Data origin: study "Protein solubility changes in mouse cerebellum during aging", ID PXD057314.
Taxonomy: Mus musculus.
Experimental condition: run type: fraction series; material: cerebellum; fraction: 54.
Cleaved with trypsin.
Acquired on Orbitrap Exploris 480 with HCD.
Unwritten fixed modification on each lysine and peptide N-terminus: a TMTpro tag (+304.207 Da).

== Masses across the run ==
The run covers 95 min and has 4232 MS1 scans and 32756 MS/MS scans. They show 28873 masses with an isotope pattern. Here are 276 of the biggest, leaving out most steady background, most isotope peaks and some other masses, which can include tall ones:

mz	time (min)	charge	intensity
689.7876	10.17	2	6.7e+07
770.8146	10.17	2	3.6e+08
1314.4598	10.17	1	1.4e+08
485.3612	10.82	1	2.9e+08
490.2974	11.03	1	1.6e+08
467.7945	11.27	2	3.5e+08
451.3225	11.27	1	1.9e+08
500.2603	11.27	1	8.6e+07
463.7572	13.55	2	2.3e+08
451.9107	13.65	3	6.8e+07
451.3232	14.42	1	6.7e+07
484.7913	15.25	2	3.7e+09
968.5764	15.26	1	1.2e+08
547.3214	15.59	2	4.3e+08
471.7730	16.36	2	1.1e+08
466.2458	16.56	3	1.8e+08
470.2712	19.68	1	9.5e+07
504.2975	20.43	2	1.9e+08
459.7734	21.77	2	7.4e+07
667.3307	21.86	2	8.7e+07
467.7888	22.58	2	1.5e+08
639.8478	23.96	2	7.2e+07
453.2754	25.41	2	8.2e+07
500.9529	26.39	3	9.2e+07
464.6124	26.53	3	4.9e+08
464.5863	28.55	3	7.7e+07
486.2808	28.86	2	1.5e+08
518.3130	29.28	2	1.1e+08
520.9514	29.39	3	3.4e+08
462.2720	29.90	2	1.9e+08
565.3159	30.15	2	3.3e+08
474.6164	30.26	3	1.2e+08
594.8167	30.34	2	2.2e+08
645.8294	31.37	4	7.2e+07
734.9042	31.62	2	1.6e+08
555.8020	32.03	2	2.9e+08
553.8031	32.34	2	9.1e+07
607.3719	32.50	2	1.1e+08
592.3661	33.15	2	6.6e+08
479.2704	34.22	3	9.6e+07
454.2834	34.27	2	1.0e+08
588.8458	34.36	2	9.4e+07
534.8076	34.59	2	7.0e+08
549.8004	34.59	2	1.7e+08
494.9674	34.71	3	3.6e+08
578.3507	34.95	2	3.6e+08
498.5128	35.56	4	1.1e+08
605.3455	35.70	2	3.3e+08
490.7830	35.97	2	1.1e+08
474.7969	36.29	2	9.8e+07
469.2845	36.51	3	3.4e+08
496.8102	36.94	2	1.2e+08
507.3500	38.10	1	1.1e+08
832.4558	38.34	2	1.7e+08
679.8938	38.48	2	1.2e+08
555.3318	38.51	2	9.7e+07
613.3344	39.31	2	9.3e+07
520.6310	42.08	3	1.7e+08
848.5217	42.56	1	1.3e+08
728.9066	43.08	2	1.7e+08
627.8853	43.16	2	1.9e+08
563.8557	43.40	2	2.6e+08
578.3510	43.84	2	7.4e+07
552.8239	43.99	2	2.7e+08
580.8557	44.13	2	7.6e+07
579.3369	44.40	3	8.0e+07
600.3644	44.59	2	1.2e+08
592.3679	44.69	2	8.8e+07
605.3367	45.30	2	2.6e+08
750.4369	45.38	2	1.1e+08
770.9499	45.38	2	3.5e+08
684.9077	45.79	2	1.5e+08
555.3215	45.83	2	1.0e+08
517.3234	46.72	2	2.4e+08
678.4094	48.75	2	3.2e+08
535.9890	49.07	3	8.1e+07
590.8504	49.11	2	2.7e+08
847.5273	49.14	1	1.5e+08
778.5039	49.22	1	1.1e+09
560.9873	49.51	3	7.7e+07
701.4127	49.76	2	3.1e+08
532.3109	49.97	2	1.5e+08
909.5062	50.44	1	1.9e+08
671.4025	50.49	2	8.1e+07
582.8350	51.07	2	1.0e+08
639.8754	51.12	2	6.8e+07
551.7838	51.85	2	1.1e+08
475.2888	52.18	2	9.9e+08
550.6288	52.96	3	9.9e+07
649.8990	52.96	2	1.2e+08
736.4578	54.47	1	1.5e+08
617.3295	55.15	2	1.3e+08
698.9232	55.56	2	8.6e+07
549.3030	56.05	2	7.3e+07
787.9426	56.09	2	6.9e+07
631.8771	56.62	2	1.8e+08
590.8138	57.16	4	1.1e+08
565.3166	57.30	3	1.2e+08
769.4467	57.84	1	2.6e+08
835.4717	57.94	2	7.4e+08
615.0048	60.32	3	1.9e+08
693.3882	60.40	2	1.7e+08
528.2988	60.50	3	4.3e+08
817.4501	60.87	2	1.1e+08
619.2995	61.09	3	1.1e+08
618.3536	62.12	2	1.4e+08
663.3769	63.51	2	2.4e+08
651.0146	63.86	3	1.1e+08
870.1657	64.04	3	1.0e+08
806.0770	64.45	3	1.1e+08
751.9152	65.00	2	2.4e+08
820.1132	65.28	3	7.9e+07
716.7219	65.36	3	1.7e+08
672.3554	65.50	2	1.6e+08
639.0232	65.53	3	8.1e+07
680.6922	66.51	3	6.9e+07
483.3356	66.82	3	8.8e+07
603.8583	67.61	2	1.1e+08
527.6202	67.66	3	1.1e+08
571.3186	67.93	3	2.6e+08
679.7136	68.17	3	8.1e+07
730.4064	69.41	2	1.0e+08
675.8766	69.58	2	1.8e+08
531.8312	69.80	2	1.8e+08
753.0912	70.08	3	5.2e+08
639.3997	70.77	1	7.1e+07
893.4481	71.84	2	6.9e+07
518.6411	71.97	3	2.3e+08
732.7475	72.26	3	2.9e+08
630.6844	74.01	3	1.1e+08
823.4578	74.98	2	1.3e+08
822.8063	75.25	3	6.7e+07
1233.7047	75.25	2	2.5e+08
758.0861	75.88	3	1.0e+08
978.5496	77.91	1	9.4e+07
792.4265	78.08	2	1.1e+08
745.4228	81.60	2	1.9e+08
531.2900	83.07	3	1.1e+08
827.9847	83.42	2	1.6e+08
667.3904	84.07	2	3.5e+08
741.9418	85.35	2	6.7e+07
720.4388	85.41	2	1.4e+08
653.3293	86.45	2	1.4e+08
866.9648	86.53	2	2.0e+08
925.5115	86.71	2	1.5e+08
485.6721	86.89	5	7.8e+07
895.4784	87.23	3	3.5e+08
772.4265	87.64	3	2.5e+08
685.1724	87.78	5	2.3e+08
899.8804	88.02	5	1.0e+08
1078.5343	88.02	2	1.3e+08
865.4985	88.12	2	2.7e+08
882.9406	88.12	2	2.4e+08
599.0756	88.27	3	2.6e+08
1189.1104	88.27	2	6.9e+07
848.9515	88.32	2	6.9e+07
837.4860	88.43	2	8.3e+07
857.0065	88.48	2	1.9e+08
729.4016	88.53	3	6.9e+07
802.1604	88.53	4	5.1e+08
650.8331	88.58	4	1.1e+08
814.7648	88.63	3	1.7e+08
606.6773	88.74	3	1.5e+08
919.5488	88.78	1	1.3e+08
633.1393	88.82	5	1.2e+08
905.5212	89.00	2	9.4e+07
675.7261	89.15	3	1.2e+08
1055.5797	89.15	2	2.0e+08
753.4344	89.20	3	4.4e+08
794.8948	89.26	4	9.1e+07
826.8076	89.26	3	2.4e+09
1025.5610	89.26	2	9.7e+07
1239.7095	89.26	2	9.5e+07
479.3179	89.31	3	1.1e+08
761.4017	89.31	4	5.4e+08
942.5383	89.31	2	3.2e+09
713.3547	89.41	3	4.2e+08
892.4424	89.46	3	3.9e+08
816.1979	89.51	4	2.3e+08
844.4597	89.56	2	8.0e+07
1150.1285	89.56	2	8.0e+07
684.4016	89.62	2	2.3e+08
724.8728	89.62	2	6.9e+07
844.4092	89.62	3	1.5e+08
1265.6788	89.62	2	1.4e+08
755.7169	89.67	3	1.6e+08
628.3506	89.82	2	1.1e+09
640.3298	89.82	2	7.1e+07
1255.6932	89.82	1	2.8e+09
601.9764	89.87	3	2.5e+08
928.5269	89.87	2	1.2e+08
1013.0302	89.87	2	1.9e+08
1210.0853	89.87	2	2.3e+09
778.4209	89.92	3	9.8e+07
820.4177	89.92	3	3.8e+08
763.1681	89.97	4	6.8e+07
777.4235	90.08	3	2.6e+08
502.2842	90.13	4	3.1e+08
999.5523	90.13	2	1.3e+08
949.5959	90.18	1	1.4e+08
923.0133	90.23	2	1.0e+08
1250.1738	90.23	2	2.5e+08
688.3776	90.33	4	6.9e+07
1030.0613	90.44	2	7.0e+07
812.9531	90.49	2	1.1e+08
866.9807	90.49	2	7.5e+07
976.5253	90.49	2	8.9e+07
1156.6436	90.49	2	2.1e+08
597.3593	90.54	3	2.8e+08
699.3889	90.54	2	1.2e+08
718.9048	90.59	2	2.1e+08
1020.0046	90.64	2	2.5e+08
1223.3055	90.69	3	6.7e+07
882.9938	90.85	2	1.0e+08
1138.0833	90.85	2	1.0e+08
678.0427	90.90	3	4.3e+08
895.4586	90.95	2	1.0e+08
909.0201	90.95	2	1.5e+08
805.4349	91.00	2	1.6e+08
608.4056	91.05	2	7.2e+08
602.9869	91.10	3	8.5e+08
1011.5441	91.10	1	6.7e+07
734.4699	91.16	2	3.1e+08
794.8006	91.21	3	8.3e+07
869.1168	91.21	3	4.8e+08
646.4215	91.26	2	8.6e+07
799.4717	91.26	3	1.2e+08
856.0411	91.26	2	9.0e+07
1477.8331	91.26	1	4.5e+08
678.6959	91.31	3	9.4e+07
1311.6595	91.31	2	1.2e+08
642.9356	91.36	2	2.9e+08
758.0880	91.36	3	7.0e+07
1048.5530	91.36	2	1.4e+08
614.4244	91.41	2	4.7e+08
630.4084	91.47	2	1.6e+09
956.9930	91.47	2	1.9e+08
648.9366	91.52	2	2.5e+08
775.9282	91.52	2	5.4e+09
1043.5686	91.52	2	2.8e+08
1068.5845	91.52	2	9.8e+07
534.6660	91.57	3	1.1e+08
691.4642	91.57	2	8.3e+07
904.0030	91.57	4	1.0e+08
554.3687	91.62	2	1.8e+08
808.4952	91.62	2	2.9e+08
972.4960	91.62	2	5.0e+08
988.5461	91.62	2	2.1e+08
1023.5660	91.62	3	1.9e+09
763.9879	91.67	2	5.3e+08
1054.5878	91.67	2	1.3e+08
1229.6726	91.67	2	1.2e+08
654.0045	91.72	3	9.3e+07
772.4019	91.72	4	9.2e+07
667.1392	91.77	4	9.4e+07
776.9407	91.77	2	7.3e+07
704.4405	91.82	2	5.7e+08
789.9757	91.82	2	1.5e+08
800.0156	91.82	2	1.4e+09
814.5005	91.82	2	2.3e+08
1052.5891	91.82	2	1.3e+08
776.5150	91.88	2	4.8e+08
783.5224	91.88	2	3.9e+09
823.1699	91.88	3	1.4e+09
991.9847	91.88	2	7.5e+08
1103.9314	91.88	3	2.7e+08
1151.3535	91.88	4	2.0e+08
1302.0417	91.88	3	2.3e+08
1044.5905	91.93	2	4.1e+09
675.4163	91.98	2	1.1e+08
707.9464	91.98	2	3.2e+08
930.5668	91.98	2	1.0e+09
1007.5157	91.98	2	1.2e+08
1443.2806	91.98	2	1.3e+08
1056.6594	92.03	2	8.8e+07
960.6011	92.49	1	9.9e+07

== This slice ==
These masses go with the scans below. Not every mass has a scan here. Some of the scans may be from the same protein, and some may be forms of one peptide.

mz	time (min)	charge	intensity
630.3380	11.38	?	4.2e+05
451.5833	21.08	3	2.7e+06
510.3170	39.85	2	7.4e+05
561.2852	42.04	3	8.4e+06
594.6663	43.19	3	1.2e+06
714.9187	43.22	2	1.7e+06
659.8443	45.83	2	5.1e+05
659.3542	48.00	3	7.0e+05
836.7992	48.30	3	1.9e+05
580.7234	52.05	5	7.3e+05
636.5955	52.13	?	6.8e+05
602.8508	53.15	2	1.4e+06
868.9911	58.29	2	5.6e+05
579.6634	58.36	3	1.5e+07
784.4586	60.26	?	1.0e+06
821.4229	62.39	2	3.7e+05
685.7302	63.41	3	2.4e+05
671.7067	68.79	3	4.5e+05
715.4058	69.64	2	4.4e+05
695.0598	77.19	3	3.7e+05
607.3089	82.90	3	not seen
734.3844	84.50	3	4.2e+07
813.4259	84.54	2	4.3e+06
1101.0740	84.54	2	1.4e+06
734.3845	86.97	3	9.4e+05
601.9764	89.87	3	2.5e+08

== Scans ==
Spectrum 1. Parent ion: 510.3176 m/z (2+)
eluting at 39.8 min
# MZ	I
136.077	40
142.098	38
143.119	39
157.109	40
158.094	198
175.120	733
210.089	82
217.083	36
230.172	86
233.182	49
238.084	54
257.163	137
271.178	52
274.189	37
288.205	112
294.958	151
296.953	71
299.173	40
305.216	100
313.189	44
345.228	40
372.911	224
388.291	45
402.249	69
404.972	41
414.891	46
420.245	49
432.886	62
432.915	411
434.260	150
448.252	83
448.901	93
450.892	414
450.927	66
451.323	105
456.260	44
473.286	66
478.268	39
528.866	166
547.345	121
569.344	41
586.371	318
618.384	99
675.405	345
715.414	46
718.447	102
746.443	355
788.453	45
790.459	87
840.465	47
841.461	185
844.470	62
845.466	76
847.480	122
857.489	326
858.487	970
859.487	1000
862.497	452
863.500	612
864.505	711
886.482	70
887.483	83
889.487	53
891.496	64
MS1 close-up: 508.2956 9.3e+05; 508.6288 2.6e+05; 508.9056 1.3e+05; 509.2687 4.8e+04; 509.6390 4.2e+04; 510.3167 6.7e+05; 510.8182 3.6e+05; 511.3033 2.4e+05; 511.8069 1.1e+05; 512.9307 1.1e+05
Ions assigned:
175.120,y1
274.189,y2
345.228,y3
402.249,y4
473.286,y5
586.371,y6
434.260,b1
547.345,b2
618.384,b3
675.405,b4
746.443,b5
157.109,y1-H2O
158.094,y1-NH3
257.163,y2-NH3
456.260,y5-NH3
569.344,y6-NH3
718.447,a5
299.173,internal AGAV
313.189,internal LAGA
305.216,intact tag
Assignment: ELAGAVR, probability 0.99

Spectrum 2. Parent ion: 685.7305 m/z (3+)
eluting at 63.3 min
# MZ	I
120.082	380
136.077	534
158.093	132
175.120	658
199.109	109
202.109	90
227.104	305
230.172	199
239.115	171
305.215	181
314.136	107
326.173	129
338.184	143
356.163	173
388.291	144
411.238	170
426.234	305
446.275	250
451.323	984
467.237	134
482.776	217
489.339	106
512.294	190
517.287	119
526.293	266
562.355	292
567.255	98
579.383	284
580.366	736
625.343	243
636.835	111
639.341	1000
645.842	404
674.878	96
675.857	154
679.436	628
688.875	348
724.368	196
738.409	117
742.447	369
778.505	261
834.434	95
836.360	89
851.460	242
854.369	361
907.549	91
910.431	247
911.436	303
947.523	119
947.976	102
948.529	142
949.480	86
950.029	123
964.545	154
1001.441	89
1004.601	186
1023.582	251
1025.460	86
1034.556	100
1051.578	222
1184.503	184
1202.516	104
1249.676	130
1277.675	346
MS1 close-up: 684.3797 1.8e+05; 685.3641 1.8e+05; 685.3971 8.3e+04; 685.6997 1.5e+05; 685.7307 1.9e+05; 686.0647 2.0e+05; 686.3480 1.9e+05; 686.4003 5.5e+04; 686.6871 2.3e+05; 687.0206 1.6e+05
Ions assigned:
451.323,y1
580.366,y2
679.436,y3
778.505,y4
907.549,y5
1004.601,y6
851.460,b5
426.234,b5^2
964.545,b6
482.776,b6^2
1051.578,b7
526.293,b7^2
1277.675,b9
639.341,b9^2
688.875,b10^2
738.409,b11^2
562.355,y2-H2O
834.434,b5-NH3
947.523,b6-NH3
1034.556,b7-NH3
517.287,b7-H2O^2
1023.582,a7
1249.676,a9
199.109,internal PE-CO
227.104,internal PE
314.136,internal SPE
326.173,internal PEV
305.215,intact tag
948.529,b6-NH3+i
Assignment: RSSSELSPEVVEK, probability 0.99

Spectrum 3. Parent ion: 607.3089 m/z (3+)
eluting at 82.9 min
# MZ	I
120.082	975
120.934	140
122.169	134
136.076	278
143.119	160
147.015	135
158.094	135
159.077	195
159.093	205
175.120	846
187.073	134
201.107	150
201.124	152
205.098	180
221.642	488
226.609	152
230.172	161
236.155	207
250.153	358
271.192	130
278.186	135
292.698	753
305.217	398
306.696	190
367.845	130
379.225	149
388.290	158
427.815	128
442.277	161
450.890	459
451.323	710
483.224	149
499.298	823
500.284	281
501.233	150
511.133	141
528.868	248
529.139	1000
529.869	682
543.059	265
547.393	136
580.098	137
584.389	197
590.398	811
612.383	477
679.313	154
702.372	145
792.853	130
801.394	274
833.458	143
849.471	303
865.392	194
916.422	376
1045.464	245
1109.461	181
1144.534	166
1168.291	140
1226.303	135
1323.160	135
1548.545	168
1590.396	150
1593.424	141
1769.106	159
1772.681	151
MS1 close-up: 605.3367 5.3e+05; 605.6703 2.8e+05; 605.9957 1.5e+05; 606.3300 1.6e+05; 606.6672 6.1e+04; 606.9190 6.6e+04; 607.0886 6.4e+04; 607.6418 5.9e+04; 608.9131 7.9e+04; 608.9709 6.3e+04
Ions assigned:
175.120,y1
679.313,y5
865.392,y6
1109.461,y8
442.277,b1
221.642,b1^2
499.298,b2
250.153,b2^2
612.383,b3
306.696,b3^2
158.094,y1-NH3
500.284,y4-CH4SO
801.394,y6-CH4SO
916.422,y7-CH4SO
1045.464,y8-CH4SO
1144.534,y9-CH4SO
584.389,a3
159.093,imm(W)
305.217,intact tag
Assignment: HGIVEDWDLM[Oxidation]ER, probability 0.99

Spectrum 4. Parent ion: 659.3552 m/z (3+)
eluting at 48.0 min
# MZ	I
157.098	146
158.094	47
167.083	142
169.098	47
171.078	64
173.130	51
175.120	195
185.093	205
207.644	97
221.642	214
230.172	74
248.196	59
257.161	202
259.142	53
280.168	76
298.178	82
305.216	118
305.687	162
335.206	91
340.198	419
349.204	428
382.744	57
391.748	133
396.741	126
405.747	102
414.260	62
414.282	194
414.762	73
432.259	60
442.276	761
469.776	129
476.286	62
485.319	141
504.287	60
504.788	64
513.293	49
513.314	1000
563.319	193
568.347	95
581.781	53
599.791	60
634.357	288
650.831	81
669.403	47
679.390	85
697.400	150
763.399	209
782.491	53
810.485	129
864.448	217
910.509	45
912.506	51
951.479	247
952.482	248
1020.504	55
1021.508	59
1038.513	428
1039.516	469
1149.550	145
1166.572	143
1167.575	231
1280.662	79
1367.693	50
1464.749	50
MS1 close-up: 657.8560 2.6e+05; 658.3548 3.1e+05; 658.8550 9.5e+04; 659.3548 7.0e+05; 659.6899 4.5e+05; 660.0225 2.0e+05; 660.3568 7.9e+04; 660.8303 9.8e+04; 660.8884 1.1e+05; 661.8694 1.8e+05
Ions assigned:
175.120,y1
476.286,y4
563.319,y5
634.357,y6
763.399,y7
864.448,y8
951.479,y9
1038.513,y10
1166.572,y11
442.276,b1
221.642,b1^2
513.314,b2
257.161,b2^2
305.687,b3^2
697.400,b4
349.204,b4^2
810.485,b5
405.747,b5^2
469.776,b6^2
513.293,b7^2
158.094,y1-NH3
259.142,y2-NH3
1020.504,y10-H2O
1149.550,y11-NH3
679.390,b4-H2O
340.198,b4-H2O^2
396.741,b5-H2O^2
504.287,b7-H2O^2
414.282,a1
485.319,a2
669.403,a4
782.491,a5
157.098,internal PS-CO
167.083,internal PS-H2O
169.098,internal AP
185.093,internal PS
280.168,internal PSL-H2O
298.178,internal PSL
305.216,intact tag
504.788,b7-H2O^2+i
952.482,y9+i
1021.508,y10-H2O+i
1039.516,y10+i
Assignment: HAPSLQSSTEASSITR, probability 0.99

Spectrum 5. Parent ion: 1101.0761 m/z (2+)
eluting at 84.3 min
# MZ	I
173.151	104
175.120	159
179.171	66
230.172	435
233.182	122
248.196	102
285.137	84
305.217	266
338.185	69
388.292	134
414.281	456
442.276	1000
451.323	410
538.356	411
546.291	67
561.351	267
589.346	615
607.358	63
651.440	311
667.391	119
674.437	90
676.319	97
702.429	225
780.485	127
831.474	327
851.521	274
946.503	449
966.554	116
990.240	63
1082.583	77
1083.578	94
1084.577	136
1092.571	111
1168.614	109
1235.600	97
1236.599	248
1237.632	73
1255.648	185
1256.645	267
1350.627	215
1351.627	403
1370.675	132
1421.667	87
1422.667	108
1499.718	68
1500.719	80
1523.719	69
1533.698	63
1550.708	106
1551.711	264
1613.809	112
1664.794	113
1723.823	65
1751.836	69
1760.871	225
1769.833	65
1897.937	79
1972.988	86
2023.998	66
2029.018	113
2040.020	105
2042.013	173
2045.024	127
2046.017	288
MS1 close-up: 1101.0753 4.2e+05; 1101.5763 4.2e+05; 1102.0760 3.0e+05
Ions assigned:
451.323,y1
538.356,y2
651.440,y3
780.485,y4
851.521,y5
966.554,y6
1168.614,y8
1255.648,y9
1370.675,y10
1499.718,y11
442.276,b1
589.346,b2
702.429,b3
831.474,b4
946.503,b5
1235.600,b8
1350.627,b9
1421.667,b10
1550.708,b11
1237.632,y9-H2O
414.281,a1
561.351,a2
674.437,a3
1092.571,prec-NH3^2
305.217,intact tag
1256.645,y9+i
1422.667,b10+i
1500.719,y11+i
Assignment: HFLEDSSDDAELSK, probability 0.99

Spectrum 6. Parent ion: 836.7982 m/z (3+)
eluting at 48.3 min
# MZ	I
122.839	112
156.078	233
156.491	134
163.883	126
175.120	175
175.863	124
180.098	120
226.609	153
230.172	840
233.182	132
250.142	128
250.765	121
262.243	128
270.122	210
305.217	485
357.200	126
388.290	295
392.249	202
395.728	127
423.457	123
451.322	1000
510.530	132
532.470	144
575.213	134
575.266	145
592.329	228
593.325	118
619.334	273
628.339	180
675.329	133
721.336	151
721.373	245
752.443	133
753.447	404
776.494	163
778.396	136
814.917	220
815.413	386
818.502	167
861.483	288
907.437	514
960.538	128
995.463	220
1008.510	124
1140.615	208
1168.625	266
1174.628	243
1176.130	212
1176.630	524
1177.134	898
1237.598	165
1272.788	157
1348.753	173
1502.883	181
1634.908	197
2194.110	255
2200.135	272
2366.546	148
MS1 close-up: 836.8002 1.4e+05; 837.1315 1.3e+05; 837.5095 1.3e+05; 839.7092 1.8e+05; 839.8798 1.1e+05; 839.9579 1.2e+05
Ions assigned:
451.322,y1
753.447,y4
1272.788,y6
1502.883,y8
392.249,b1
592.329,b3
721.373,b4
778.396,b5
907.437,b6
305.217,intact tag
Assignment: SAEEGEVTESKSSQK, probability 0.99

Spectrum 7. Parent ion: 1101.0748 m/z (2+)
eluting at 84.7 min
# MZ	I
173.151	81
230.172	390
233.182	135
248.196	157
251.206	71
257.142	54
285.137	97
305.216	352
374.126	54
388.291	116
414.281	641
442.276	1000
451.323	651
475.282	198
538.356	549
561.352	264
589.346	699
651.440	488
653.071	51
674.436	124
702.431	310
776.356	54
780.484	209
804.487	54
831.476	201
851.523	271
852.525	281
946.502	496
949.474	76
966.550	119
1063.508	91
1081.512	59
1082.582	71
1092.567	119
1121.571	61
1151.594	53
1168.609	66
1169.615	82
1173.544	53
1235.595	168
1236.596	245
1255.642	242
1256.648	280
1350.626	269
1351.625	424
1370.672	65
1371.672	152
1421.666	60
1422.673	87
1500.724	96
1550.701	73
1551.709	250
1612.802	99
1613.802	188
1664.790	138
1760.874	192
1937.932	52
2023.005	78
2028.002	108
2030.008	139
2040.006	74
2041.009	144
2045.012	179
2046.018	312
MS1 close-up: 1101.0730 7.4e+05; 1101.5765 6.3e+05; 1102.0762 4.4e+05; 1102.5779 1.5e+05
The same precursor as scan 5 and at about the same time. Recurring here: scan 5's y2, y3, y4, y5, y6, y8, y9 and y10.
Ions assigned:
451.323,y1
538.356,y2
651.440,y3
780.484,y4
851.523,y5
966.550,y6
1168.609,y8
1255.642,y9
1370.672,y10
1612.802,y12
442.276,b1
589.346,b2
702.431,b3
831.476,b4
946.502,b5
1235.595,b8
1350.626,b9
1421.666,b10
1550.701,b11
414.281,a1
561.352,a2
674.436,a3
1092.567,prec-NH3^2
305.216,intact tag
852.525,y5+i
1169.615,y8+i
1236.596,b8+i
1256.648,y9+i
1351.625,b9+i
1422.673,b10+i
1613.802,y12+i
Assignment: HFLEDSSDDAELSK, probability 0.99

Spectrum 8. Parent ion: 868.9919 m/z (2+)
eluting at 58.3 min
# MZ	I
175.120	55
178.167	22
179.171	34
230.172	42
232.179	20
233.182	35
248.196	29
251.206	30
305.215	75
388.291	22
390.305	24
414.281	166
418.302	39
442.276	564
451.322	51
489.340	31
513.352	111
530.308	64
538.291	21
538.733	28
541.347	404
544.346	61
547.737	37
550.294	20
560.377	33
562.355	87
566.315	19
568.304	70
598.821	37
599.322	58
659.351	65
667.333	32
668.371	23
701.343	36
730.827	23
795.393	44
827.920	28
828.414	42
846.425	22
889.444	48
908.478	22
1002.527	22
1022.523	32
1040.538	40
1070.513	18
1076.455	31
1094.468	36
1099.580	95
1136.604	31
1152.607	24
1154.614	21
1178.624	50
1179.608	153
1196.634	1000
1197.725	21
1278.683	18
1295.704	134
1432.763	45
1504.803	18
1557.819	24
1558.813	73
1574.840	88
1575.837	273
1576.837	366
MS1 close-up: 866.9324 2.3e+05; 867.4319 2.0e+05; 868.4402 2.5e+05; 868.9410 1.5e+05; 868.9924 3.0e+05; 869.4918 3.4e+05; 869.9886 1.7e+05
Ions assigned:
175.120,y1
530.308,y4
659.351,y5
889.444,y7
1002.527,y8
1099.580,y9
550.294,y9^2
1196.634,y10
598.821,y10^2
1295.704,y11
442.276,b1
541.347,b2
668.371,b9^2
1178.624,y10-H2O
1179.608,y10-NH3
1278.683,y11-NH3
414.281,a1
513.352,a2
538.291,internal PPLTE
667.333,internal PPLTEE
305.215,intact tag
Assignment: HVPPLTEEQLNR, probability 0.99

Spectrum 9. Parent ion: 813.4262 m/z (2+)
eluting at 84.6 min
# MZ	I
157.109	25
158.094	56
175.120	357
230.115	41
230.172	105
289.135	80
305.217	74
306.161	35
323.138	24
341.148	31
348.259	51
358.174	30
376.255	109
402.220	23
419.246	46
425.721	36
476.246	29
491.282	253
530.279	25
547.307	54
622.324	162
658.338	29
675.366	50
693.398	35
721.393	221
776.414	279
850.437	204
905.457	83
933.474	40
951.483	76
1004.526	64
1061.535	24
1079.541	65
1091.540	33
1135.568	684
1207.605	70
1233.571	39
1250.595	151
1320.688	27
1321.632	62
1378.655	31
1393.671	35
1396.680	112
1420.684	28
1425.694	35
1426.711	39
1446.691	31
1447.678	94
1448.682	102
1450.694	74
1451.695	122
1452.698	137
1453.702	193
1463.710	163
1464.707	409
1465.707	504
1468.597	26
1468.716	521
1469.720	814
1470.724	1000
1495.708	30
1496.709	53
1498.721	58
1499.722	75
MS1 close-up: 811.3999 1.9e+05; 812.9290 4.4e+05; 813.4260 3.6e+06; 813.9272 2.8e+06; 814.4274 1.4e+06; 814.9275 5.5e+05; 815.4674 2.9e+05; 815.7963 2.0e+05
Ions assigned:
175.120,y1
306.161,y2
419.246,y3
547.307,y4
675.366,y5
776.414,y6
905.457,y7
1004.526,y8
1135.568,y9
1250.595,y10
376.255,b1
491.282,b2
622.324,b3
721.393,b4
850.437,b5
951.483,b6
1079.541,b7
1207.605,b8
1320.688,b9
157.109,y1-H2O
158.094,y1-NH3
289.135,y2-NH3
402.220,y3-NH3
530.279,y4-NH3
658.338,y5-NH3
1233.571,y10-NH3
933.474,b6-H2O
1061.535,b7-H2O
348.259,a1
693.398,a4
230.115,internal TQ
358.174,internal TQQ
305.217,intact tag
Assignment: ADMVETQQLMR, probability 0.99

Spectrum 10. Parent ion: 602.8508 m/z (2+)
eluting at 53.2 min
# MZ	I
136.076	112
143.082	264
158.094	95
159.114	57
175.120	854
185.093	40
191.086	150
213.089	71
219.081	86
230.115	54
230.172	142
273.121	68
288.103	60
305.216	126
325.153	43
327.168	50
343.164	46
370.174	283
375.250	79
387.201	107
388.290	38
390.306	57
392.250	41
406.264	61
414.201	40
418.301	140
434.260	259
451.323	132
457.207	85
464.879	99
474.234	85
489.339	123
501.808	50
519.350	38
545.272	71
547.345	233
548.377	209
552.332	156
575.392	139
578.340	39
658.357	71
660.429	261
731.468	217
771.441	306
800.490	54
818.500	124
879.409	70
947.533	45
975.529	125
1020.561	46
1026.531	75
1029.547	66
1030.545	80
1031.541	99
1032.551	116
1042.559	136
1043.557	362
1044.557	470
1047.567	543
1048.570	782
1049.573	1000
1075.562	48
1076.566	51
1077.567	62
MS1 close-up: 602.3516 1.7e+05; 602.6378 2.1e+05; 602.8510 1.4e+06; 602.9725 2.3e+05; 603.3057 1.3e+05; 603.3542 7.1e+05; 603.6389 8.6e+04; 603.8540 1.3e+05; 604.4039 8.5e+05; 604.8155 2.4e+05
Ions assigned:
175.120,y1
387.201,y3
474.234,y4
545.272,y5
658.357,y6
771.441,y7
434.260,b1
547.345,b2
660.429,b3
731.468,b4
818.500,b5
158.094,y1-NH3
273.121,y2-NH3
370.174,y3-NH3
457.207,y4-NH3
800.490,b5-H2O
406.264,a1
519.350,a2
305.216,intact tag
Assignment: EILASPDR, probability 0.99

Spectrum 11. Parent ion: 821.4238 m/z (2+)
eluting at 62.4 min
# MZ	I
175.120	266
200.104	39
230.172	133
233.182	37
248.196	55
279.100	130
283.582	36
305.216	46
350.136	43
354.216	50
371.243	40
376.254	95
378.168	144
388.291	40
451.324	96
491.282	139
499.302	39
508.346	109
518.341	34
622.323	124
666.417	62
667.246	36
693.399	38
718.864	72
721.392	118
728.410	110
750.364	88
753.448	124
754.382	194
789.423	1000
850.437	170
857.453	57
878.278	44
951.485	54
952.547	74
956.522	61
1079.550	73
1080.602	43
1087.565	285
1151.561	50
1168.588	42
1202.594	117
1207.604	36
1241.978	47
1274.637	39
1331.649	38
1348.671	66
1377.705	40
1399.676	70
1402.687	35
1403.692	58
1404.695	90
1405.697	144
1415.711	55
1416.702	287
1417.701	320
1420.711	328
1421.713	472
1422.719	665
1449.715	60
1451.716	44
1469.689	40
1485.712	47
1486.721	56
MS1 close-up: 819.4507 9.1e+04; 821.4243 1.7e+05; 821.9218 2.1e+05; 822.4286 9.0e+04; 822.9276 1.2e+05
Compared with scan 9, this peptide measures about 16.00 Da heavier. Shared peaks include that scan's b2, b3, b4, b5, b6, b7, b8 and y1. Shifted by that mass: scan 9's y9 to 1151.561.
Ions assigned:
175.120,y1
1151.561,y9
376.254,b1
491.282,b2
622.323,b3
721.392,b4
850.437,b5
951.485,b6
1079.550,b7
1207.604,b8
371.243,y3-CH4SO
499.302,y4-CH4SO
728.410,y6-CH4SO
857.453,y7-CH4SO
956.522,y8-CH4SO
1087.565,y9-CH4SO
1202.594,y10-CH4SO
1449.715,b10-H2O
693.399,a4
789.423,prec-CH4SO^2
305.216,intact tag
Assignment: ADMVETQQLM[Oxidation]R, probability 0.99

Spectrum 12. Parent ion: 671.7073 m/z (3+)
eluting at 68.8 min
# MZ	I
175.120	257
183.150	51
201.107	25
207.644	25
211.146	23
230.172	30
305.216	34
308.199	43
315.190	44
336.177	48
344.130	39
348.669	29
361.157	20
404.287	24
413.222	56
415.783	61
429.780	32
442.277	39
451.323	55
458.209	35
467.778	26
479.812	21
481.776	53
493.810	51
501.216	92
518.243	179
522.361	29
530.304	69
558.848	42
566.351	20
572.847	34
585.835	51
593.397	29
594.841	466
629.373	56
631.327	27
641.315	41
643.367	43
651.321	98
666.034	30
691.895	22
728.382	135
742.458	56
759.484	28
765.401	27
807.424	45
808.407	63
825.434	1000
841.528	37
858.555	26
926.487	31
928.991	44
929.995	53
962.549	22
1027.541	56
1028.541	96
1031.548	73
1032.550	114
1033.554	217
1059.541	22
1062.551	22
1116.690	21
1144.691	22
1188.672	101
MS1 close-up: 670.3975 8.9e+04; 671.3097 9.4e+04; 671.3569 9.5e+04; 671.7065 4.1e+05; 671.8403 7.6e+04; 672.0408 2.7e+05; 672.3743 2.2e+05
Ions assigned:
175.120,y1
518.243,y4
631.327,y5
728.382,y6
825.434,y7
413.222,y7^2
759.484,b4
858.555,b5
429.780,b5^2
493.810,b6^2
1188.672,b8
594.841,b8^2
643.367,b9^2
691.895,b10^2
501.216,y4-NH3
807.424,y7-H2O
808.407,y7-NH3
629.373,b3-NH3
315.190,b3-NH3^2
742.458,b4-NH3
841.528,b5-NH3
585.835,b8-H2O^2
666.034,prec-NH3^3
183.150,internal PI-CO
211.146,internal PI
308.199,internal PPI
344.130,internal PMD
651.321,internal PPIPMD
305.216,intact tag
Assignment: RQGIVQSDPPIPMDR, probability 0.99

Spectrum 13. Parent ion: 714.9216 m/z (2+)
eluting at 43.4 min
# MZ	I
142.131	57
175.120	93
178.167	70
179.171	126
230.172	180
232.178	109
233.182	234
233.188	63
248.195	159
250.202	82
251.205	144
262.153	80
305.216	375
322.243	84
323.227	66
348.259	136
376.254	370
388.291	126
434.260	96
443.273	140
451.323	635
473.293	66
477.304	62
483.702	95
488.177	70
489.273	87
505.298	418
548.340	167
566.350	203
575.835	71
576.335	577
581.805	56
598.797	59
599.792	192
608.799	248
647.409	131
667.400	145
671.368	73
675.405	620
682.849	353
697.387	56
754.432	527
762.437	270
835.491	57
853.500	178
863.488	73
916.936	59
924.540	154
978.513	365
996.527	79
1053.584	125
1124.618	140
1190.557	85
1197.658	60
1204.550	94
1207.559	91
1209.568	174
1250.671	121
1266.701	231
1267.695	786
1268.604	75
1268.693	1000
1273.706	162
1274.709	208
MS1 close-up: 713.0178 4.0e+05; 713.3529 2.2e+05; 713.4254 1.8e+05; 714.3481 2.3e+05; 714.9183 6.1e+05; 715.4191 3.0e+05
Ions assigned:
451.323,y1
566.350,y2
667.400,y3
754.432,y4
853.500,y5
924.540,y6
1053.584,y7
376.254,b1
505.298,b2
576.335,b3
675.405,b4
762.437,b5
863.488,b6
978.513,b7
835.491,y5-H2O
348.259,a1
477.304,a2
548.340,a3
647.409,a4
305.216,intact tag
Assignment: AEAVSTDK, probability 0.99

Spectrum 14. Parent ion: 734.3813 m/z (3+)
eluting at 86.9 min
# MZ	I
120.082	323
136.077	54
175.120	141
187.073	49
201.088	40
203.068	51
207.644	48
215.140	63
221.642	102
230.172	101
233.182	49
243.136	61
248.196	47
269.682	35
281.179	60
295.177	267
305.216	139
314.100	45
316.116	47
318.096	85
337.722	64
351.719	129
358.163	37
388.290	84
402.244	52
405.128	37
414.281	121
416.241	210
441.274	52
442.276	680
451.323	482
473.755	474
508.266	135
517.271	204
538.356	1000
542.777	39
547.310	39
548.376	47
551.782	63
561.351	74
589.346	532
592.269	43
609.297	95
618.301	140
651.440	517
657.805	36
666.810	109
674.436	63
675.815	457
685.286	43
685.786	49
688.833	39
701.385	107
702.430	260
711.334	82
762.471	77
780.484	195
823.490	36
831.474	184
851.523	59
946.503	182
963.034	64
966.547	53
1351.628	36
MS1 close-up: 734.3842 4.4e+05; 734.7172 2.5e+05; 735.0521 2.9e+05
The same neutral mass as scan 7, at another charge, but 2 min later. The peaks in common include scan 7's b4, b5, y1, y2, y3, y4, y5 and y6.
Ions assigned:
451.323,y1
538.356,y2
269.682,y2^2
651.440,y3
780.484,y4
851.523,y5
966.547,y6
442.276,b1
221.642,b1^2
589.346,b2
295.177,b2^2
702.430,b3
351.719,b3^2
831.474,b4
416.241,b4^2
946.503,b5
473.755,b5^2
517.271,b6^2
618.301,b8^2
675.815,b9^2
711.334,b10^2
762.471,y4-H2O
508.266,b6-H2O^2
551.782,b7-H2O^2
609.297,b8-H2O^2
666.810,b9-H2O^2
414.281,a1
561.351,a2
674.436,a3
187.073,internal DA
201.088,internal AE
203.068,internal DS
215.140,internal LE-CO
243.136,internal LE
316.116,internal DAE
318.096,internal SDD
358.163,internal LED
405.128,internal DSSD
120.082,imm(F)
305.216,intact tag
Assignment: HFLEDSSDDAELSK, probability 0.99

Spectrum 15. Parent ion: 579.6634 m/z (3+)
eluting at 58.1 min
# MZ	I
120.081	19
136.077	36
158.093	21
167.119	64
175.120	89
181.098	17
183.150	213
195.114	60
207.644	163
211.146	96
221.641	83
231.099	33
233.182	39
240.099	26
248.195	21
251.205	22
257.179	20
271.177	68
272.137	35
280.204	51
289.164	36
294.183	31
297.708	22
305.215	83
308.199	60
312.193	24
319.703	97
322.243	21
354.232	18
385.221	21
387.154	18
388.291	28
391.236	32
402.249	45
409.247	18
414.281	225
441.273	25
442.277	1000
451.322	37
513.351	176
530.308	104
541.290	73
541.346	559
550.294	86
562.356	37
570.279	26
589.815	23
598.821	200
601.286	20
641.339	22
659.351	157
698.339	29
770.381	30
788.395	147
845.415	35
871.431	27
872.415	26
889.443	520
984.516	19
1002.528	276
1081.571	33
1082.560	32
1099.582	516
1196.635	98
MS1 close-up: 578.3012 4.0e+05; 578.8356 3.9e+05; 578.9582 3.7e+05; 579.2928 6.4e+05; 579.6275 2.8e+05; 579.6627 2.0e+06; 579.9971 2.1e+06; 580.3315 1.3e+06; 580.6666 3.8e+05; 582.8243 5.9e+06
The same neutral mass as scan 8, at another charge and at about the same time. Recurring here: that scan's y4, y5, y7, y8, y9, y9^2, y10 and y10^2.
Ions assigned:
175.120,y1
289.164,y2
402.249,y3
530.308,y4
659.351,y5
788.395,y6
889.443,y7
1002.528,y8
1099.582,y9
550.294,y9^2
1196.635,y10
598.821,y10^2
442.277,b1
221.641,b1^2
541.346,b2
271.177,b2^2
319.703,b3^2
158.093,y1-NH3
272.137,y2-NH3
385.221,y3-NH3
641.339,y5-H2O
770.381,y6-H2O
871.431,y7-H2O
872.415,y7-NH3
984.516,y8-H2O
1081.571,y9-H2O
1082.560,y9-NH3
541.290,y9-H2O^2
589.815,y10-H2O^2
414.281,a1
513.351,a2
167.119,internal PP-CO
183.150,internal PL-CO
195.114,internal PP
211.146,internal PL
231.099,internal TE
294.183,internal VPP
308.199,internal PPL
312.193,internal PLT
387.154,internal EEQ
409.247,internal PPLT
570.279,internal PLTEE
698.339,internal PLTEEQ
305.215,intact tag
Assignment: HVPPLTEEQLNR, probability 0.99

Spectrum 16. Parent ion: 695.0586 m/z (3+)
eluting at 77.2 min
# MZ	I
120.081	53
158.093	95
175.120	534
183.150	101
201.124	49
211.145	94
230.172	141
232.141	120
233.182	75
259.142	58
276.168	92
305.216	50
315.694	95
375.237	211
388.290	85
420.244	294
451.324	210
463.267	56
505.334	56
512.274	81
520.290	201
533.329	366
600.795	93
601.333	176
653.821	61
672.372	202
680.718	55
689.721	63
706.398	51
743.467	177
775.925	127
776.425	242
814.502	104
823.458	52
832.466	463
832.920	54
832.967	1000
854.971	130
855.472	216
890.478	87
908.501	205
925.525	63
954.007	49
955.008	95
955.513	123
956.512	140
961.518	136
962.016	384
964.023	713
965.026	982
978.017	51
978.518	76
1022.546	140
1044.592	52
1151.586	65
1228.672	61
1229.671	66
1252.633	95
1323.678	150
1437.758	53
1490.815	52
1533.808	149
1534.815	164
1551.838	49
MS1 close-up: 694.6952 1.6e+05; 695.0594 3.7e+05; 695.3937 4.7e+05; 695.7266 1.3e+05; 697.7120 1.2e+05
Ions assigned:
175.120,y1
276.168,y2
375.237,y3
601.333,y5
672.372,y6
925.525,y8
463.267,y8^2
520.290,y9^2
775.925,y14^2
832.466,y15^2
420.244,b1
533.329,b2
743.467,b4
814.502,b5
1044.592,b7
706.398,b10^2
854.971,b13^2
158.093,y1-NH3
259.142,y2-NH3
908.501,y8-NH3
1022.546,y9-NH3
1151.586,y10-NH3
1252.633,y11-NH3
1323.678,y12-NH3
1533.808,y14-NH3
823.458,y15-H2O^2
505.334,a2
183.150,internal LP-CO
201.124,internal VT
211.145,internal LP
512.274,internal PLATE
305.216,intact tag
855.472,b13^2+i
1534.815,y14-NH3+i
Assignment: DLPLATENPRAPEVTR, probability 0.99

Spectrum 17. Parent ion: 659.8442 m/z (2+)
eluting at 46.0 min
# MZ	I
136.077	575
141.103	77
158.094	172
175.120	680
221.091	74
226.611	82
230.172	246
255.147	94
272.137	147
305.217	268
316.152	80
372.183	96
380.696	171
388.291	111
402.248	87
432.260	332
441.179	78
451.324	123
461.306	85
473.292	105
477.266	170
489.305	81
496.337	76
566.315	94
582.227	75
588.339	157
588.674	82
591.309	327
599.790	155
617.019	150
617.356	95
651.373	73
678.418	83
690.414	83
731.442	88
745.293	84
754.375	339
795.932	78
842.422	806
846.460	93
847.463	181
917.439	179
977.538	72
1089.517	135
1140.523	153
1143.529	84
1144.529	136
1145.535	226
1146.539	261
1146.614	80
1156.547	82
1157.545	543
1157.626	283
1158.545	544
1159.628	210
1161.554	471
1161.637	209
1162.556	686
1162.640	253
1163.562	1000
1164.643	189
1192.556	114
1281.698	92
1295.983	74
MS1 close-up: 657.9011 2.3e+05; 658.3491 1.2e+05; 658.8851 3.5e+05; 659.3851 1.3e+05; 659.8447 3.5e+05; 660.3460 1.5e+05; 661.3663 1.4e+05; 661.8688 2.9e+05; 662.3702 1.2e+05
Ions assigned:
175.120,y1
402.248,y3
842.422,y6
477.266,b2
591.309,b3
754.375,b4
917.439,b5
158.094,y1-NH3
272.137,y2-NH3
441.179,internal NYY
136.077,imm(Y)
305.217,intact tag
Assignment: GDNYYLNR, probability 0.95

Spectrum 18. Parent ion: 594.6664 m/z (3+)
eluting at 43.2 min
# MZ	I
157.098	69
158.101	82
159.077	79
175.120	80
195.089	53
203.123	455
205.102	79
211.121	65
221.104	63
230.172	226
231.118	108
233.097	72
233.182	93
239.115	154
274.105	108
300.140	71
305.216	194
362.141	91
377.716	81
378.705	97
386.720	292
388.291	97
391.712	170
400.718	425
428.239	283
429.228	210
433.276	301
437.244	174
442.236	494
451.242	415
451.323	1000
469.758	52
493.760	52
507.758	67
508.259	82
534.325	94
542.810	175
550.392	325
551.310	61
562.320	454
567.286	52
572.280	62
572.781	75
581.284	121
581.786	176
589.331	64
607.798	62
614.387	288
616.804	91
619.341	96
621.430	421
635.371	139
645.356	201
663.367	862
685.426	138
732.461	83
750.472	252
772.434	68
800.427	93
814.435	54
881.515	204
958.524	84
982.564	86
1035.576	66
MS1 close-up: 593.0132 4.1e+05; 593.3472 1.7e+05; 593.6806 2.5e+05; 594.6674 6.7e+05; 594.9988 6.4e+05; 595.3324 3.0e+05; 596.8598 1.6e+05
Ions assigned:
451.323,y1
550.392,y2
621.430,y3
750.472,y4
881.515,y5
982.564,y6
433.276,b1
562.320,b2
663.367,b3
800.427,b4
400.718,b4^2
451.242,b5^2
581.284,b7^2
616.804,b8^2
732.461,y4-H2O
551.310,y7-H2O^2
645.356,b3-H2O
391.712,b4-H2O^2
442.236,b5-H2O^2
507.758,b6-H2O^2
572.280,b7-H2O^2
607.798,b8-H2O^2
534.325,a2
635.371,a3
772.434,a4
205.102,internal TM-CO
211.121,internal TH-CO
221.104,internal TH-H2O
233.097,internal TM
239.115,internal TH
362.141,internal TME
305.216,intact tag
508.259,b6-H2O^2+i
572.781,b7-H2O^2+i
Assignment: QETHTMEAVK, probability 0.99

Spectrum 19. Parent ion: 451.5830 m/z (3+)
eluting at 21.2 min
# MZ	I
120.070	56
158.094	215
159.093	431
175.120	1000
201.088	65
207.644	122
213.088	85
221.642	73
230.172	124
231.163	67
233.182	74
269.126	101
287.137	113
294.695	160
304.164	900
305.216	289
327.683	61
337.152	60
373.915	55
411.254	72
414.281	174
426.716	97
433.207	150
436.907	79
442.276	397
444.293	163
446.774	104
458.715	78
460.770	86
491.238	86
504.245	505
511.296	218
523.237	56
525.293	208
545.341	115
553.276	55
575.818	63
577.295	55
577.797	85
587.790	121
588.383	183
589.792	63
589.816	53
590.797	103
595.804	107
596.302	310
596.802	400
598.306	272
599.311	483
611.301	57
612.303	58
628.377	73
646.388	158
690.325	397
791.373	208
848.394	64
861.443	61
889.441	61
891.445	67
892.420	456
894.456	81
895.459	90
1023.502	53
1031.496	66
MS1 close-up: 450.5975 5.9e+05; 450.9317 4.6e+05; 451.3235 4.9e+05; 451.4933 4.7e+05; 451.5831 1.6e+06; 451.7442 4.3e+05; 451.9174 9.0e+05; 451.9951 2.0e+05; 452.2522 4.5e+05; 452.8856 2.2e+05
Ions assigned:
175.120,y1
304.164,y2
433.207,y3
504.245,y4
690.325,y5
791.373,y6
892.420,y7
231.163,b1^2
460.770,b5^2
525.293,b6^2
589.816,b7^2
158.094,y1-NH3
287.137,y2-NH3
337.152,y5-NH3^2
545.341,b2-NH3
646.388,b3-NH3
201.088,internal AE
159.093,imm(W)
305.216,intact tag
Assignment: RTTWAEER, probability 0.99

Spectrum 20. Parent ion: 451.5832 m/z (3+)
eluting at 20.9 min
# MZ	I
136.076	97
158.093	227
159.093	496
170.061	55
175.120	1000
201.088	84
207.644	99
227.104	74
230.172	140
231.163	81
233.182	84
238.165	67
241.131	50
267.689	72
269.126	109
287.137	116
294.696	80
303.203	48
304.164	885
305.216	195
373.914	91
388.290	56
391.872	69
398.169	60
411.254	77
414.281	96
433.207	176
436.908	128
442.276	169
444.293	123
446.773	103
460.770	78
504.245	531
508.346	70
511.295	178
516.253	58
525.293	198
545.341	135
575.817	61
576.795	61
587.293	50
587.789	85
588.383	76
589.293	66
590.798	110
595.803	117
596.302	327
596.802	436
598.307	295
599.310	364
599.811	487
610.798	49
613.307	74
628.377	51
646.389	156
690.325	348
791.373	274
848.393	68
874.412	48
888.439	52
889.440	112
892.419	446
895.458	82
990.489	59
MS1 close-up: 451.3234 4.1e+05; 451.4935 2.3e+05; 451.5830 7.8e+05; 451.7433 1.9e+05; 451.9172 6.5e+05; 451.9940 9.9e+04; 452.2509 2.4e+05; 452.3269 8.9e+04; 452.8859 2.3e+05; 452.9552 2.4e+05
The same precursor as scan 19 and at about the same time. The peaks in common include scan 19's b6^2, y1, y2, y3, y4, y5, y6 and y7.
Ions assigned:
175.120,y1
304.164,y2
433.207,y3
504.245,y4
690.325,y5
791.373,y6
892.419,y7
231.163,b1^2
460.770,b5^2
525.293,b6^2
158.093,y1-NH3
287.137,y2-NH3
874.412,y7-H2O
545.341,b2-NH3
646.389,b3-NH3
201.088,internal AE
159.093,imm(W)
305.216,intact tag
Assignment: RTTWAEER, probability 0.99

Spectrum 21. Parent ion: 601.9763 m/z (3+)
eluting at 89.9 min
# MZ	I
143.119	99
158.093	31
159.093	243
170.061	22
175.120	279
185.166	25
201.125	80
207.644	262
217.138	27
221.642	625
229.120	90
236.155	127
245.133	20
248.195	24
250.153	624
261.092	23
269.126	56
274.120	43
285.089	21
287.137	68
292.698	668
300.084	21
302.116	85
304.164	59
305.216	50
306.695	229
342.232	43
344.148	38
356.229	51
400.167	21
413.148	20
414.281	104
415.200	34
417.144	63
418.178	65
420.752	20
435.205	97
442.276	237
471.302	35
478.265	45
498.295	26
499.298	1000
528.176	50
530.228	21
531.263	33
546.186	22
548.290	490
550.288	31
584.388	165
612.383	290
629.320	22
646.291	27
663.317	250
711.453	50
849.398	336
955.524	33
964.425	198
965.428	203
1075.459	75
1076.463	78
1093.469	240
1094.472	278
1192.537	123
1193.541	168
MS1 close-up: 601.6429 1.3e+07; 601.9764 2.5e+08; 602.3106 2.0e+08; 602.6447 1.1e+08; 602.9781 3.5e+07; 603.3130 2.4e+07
Relative to scan 3, this peptide measures about 16.00 Da lighter. The peaks in common include scan 3's b1, b1^2, b2, b2^2, b3, b3^2 and y1. Shifted by that mass: that scan's y5 to 663.317, y6 to 849.398, y8 to 1093.469.
Ions assigned:
175.120,y1
304.164,y2
435.205,y3
548.290,y4
663.317,y5
849.398,y6
964.425,y7
1093.469,y8
1192.537,y9
442.276,b1
221.642,b1^2
499.298,b2
250.153,b2^2
612.383,b3
306.695,b3^2
711.453,b4
356.229,b4^2
420.752,b5^2
955.524,b6
478.265,b6^2
158.093,y1-NH3
287.137,y2-NH3
418.178,y3-NH3
531.263,y4-NH3
646.291,y5-NH3
1075.459,y8-H2O
414.281,a1
471.302,a2
584.388,a3
201.125,internal VE-CO
217.138,internal LM-CO
229.120,internal VE
245.133,internal LM
261.092,internal ME
274.120,internal DW-CO
302.116,internal DW
344.148,internal VED
415.200,internal WDL
417.144,internal DWD
530.228,internal VEDW
546.186,internal EDWD
159.093,imm(W)
305.216,intact tag
965.428,y7+i
1076.463,y8-H2O+i
1094.472,y8+i
1193.541,y9+i
Assignment: HGIVEDWDLMER, probability 0.99

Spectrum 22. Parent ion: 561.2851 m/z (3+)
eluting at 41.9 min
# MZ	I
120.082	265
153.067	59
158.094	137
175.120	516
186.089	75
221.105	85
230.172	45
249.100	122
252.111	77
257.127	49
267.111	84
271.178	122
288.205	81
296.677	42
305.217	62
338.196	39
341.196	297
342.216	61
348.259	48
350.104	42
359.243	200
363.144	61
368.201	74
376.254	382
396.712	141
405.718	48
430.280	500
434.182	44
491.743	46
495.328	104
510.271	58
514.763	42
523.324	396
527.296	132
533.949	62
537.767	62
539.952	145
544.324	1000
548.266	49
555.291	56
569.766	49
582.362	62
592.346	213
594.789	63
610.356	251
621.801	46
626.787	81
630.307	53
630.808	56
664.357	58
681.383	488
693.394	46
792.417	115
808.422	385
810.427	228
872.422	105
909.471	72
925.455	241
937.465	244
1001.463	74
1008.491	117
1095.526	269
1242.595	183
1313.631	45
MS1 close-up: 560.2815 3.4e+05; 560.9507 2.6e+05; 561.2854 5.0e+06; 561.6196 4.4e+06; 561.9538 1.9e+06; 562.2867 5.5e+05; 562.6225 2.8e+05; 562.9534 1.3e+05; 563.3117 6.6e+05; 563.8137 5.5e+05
Ions assigned:
175.120,y1
288.205,y2
359.243,y3
430.280,y4
544.324,y5
681.383,y6
341.196,y6^2
810.427,y7
405.718,y7^2
925.455,y8
376.254,b1
523.324,b2
610.356,b3
872.422,b5
1001.463,b6
569.766,b7^2
626.787,b8^2
158.094,y1-NH3
271.178,y2-NH3
342.216,y3-NH3
527.296,y5-NH3
664.357,y6-NH3
792.417,y7-H2O
396.712,y7-H2O^2
1008.491,y9-CH4SO
1095.526,y10-CH4SO
1242.595,y11-CH4SO
592.346,b3-H2O
693.394,b4-CH4SO
808.422,b5-CH4SO
937.465,b6-CH4SO
348.259,a1
495.328,a2
582.362,a3
539.952,prec-CH4SO^3
186.089,internal NA
249.100,internal EH-H2O
252.111,internal HN
257.127,internal NAA
267.111,internal EH
350.104,internal SM[Oxidation]D
120.082,imm(F)
305.217,intact tag
Assignment: AFSM[Oxidation]DEHNAALR, probability 0.99

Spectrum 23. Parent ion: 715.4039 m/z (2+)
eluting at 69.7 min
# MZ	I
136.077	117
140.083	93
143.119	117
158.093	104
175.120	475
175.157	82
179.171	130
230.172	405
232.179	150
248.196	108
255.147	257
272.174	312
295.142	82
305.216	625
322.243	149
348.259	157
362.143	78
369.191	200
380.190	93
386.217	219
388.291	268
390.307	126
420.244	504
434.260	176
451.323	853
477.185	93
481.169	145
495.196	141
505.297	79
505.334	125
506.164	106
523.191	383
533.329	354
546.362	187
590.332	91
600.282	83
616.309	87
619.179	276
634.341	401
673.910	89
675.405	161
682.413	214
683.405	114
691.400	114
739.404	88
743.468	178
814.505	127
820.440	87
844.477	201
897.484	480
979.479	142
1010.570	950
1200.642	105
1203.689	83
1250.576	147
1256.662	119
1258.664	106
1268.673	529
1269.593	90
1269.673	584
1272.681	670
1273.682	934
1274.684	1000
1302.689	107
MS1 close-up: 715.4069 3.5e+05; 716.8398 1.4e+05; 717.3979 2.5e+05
Compared with scan 16, this peptide measures about 653.36 Da lighter. Shared peaks include scan 16's b1, b2, b4, b5 and y1.
Ions assigned:
175.120,y1
272.174,y2
386.217,y3
616.309,y5
897.484,y8
1010.570,y9
420.244,b1
533.329,b2
743.468,b4
814.505,b5
158.093,y1-NH3
255.147,y2-NH3
369.191,y3-NH3
505.334,a2
305.216,intact tag
Assignment: DLPLATENPR, probability 0.90

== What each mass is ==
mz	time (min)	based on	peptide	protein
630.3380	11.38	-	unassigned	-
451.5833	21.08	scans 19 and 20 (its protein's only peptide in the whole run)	RTTWAEER	Lsm14b (rests on one peptide)
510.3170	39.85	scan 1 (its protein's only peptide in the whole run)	ELAGAVR	Sirt7 (rests on one peptide)
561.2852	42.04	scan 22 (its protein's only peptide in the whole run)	AFSM[Oxidation]DEHNAALR	Gprc5b (rests on one peptide)
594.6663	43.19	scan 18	QETHTMEAVK	Fars2
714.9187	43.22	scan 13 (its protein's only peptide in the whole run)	AEAVSTDK	Ralyl (rests on one peptide)
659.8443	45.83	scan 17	GDNYYLNR	Fars2
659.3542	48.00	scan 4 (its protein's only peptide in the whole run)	HAPSLQSSTEASSITR	Ralgapa1 (rests on one peptide)
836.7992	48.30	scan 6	SAEEGEVTESKSSQK	Tnks1bp1
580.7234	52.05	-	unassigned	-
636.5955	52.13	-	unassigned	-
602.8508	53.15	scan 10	EILASPDR	Tnks1bp1
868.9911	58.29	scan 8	HVPPLTEEQLNR	Ctdspl2
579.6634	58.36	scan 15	HVPPLTEEQLNR	Ctdspl2
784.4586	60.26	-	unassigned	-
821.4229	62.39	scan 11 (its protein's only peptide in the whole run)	ADMVETQQLM[Oxidation]R	Ehd2 (rests on one peptide)
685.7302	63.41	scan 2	RSSSELSPEVVEK	Srrm2
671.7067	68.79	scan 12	RQGIVQSDPPIPMDR	Gga3
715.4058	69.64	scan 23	DLPLATENPR	Inpp5d
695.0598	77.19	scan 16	DLPLATENPRAPEVTR	Inpp5d
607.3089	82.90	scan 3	HGIVEDWDLM[Oxidation]ER	Actr3 (or a close relative)
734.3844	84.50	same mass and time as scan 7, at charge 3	HFLEDSSDDAELSK	Septin4
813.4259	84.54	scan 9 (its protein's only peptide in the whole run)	ADMVETQQLMR	Ehd2 (rests on one peptide)
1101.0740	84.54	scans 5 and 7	HFLEDSSDDAELSK	Septin4
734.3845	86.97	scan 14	HFLEDSSDDAELSK	Septin4
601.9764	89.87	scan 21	HGIVEDWDLMER	Actr3 (or a close relative)

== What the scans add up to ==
- Scans 6 and 10: 2 peptides of 182 kDa tankyrase-1-binding protein (Tnks1bp1, P58871). These scans cover residues 174-181 and 1657-1671 of its 1720 residues.
- Scans 16 and 23: 2 peptides of Phosphatidylinositol 3,4,5-trisphosphate 5-phosphatase 1 (Inpp5d, Q9ES52). These scans cover residues 145-160 of its 1191 residues.
- Scans 17 and 18: 2 peptides of Phenylalanine--tRNA ligase, mitochondrial (Fars2, Q99M01). These scans cover residues 141-148 and 228-237 of its 451 residues.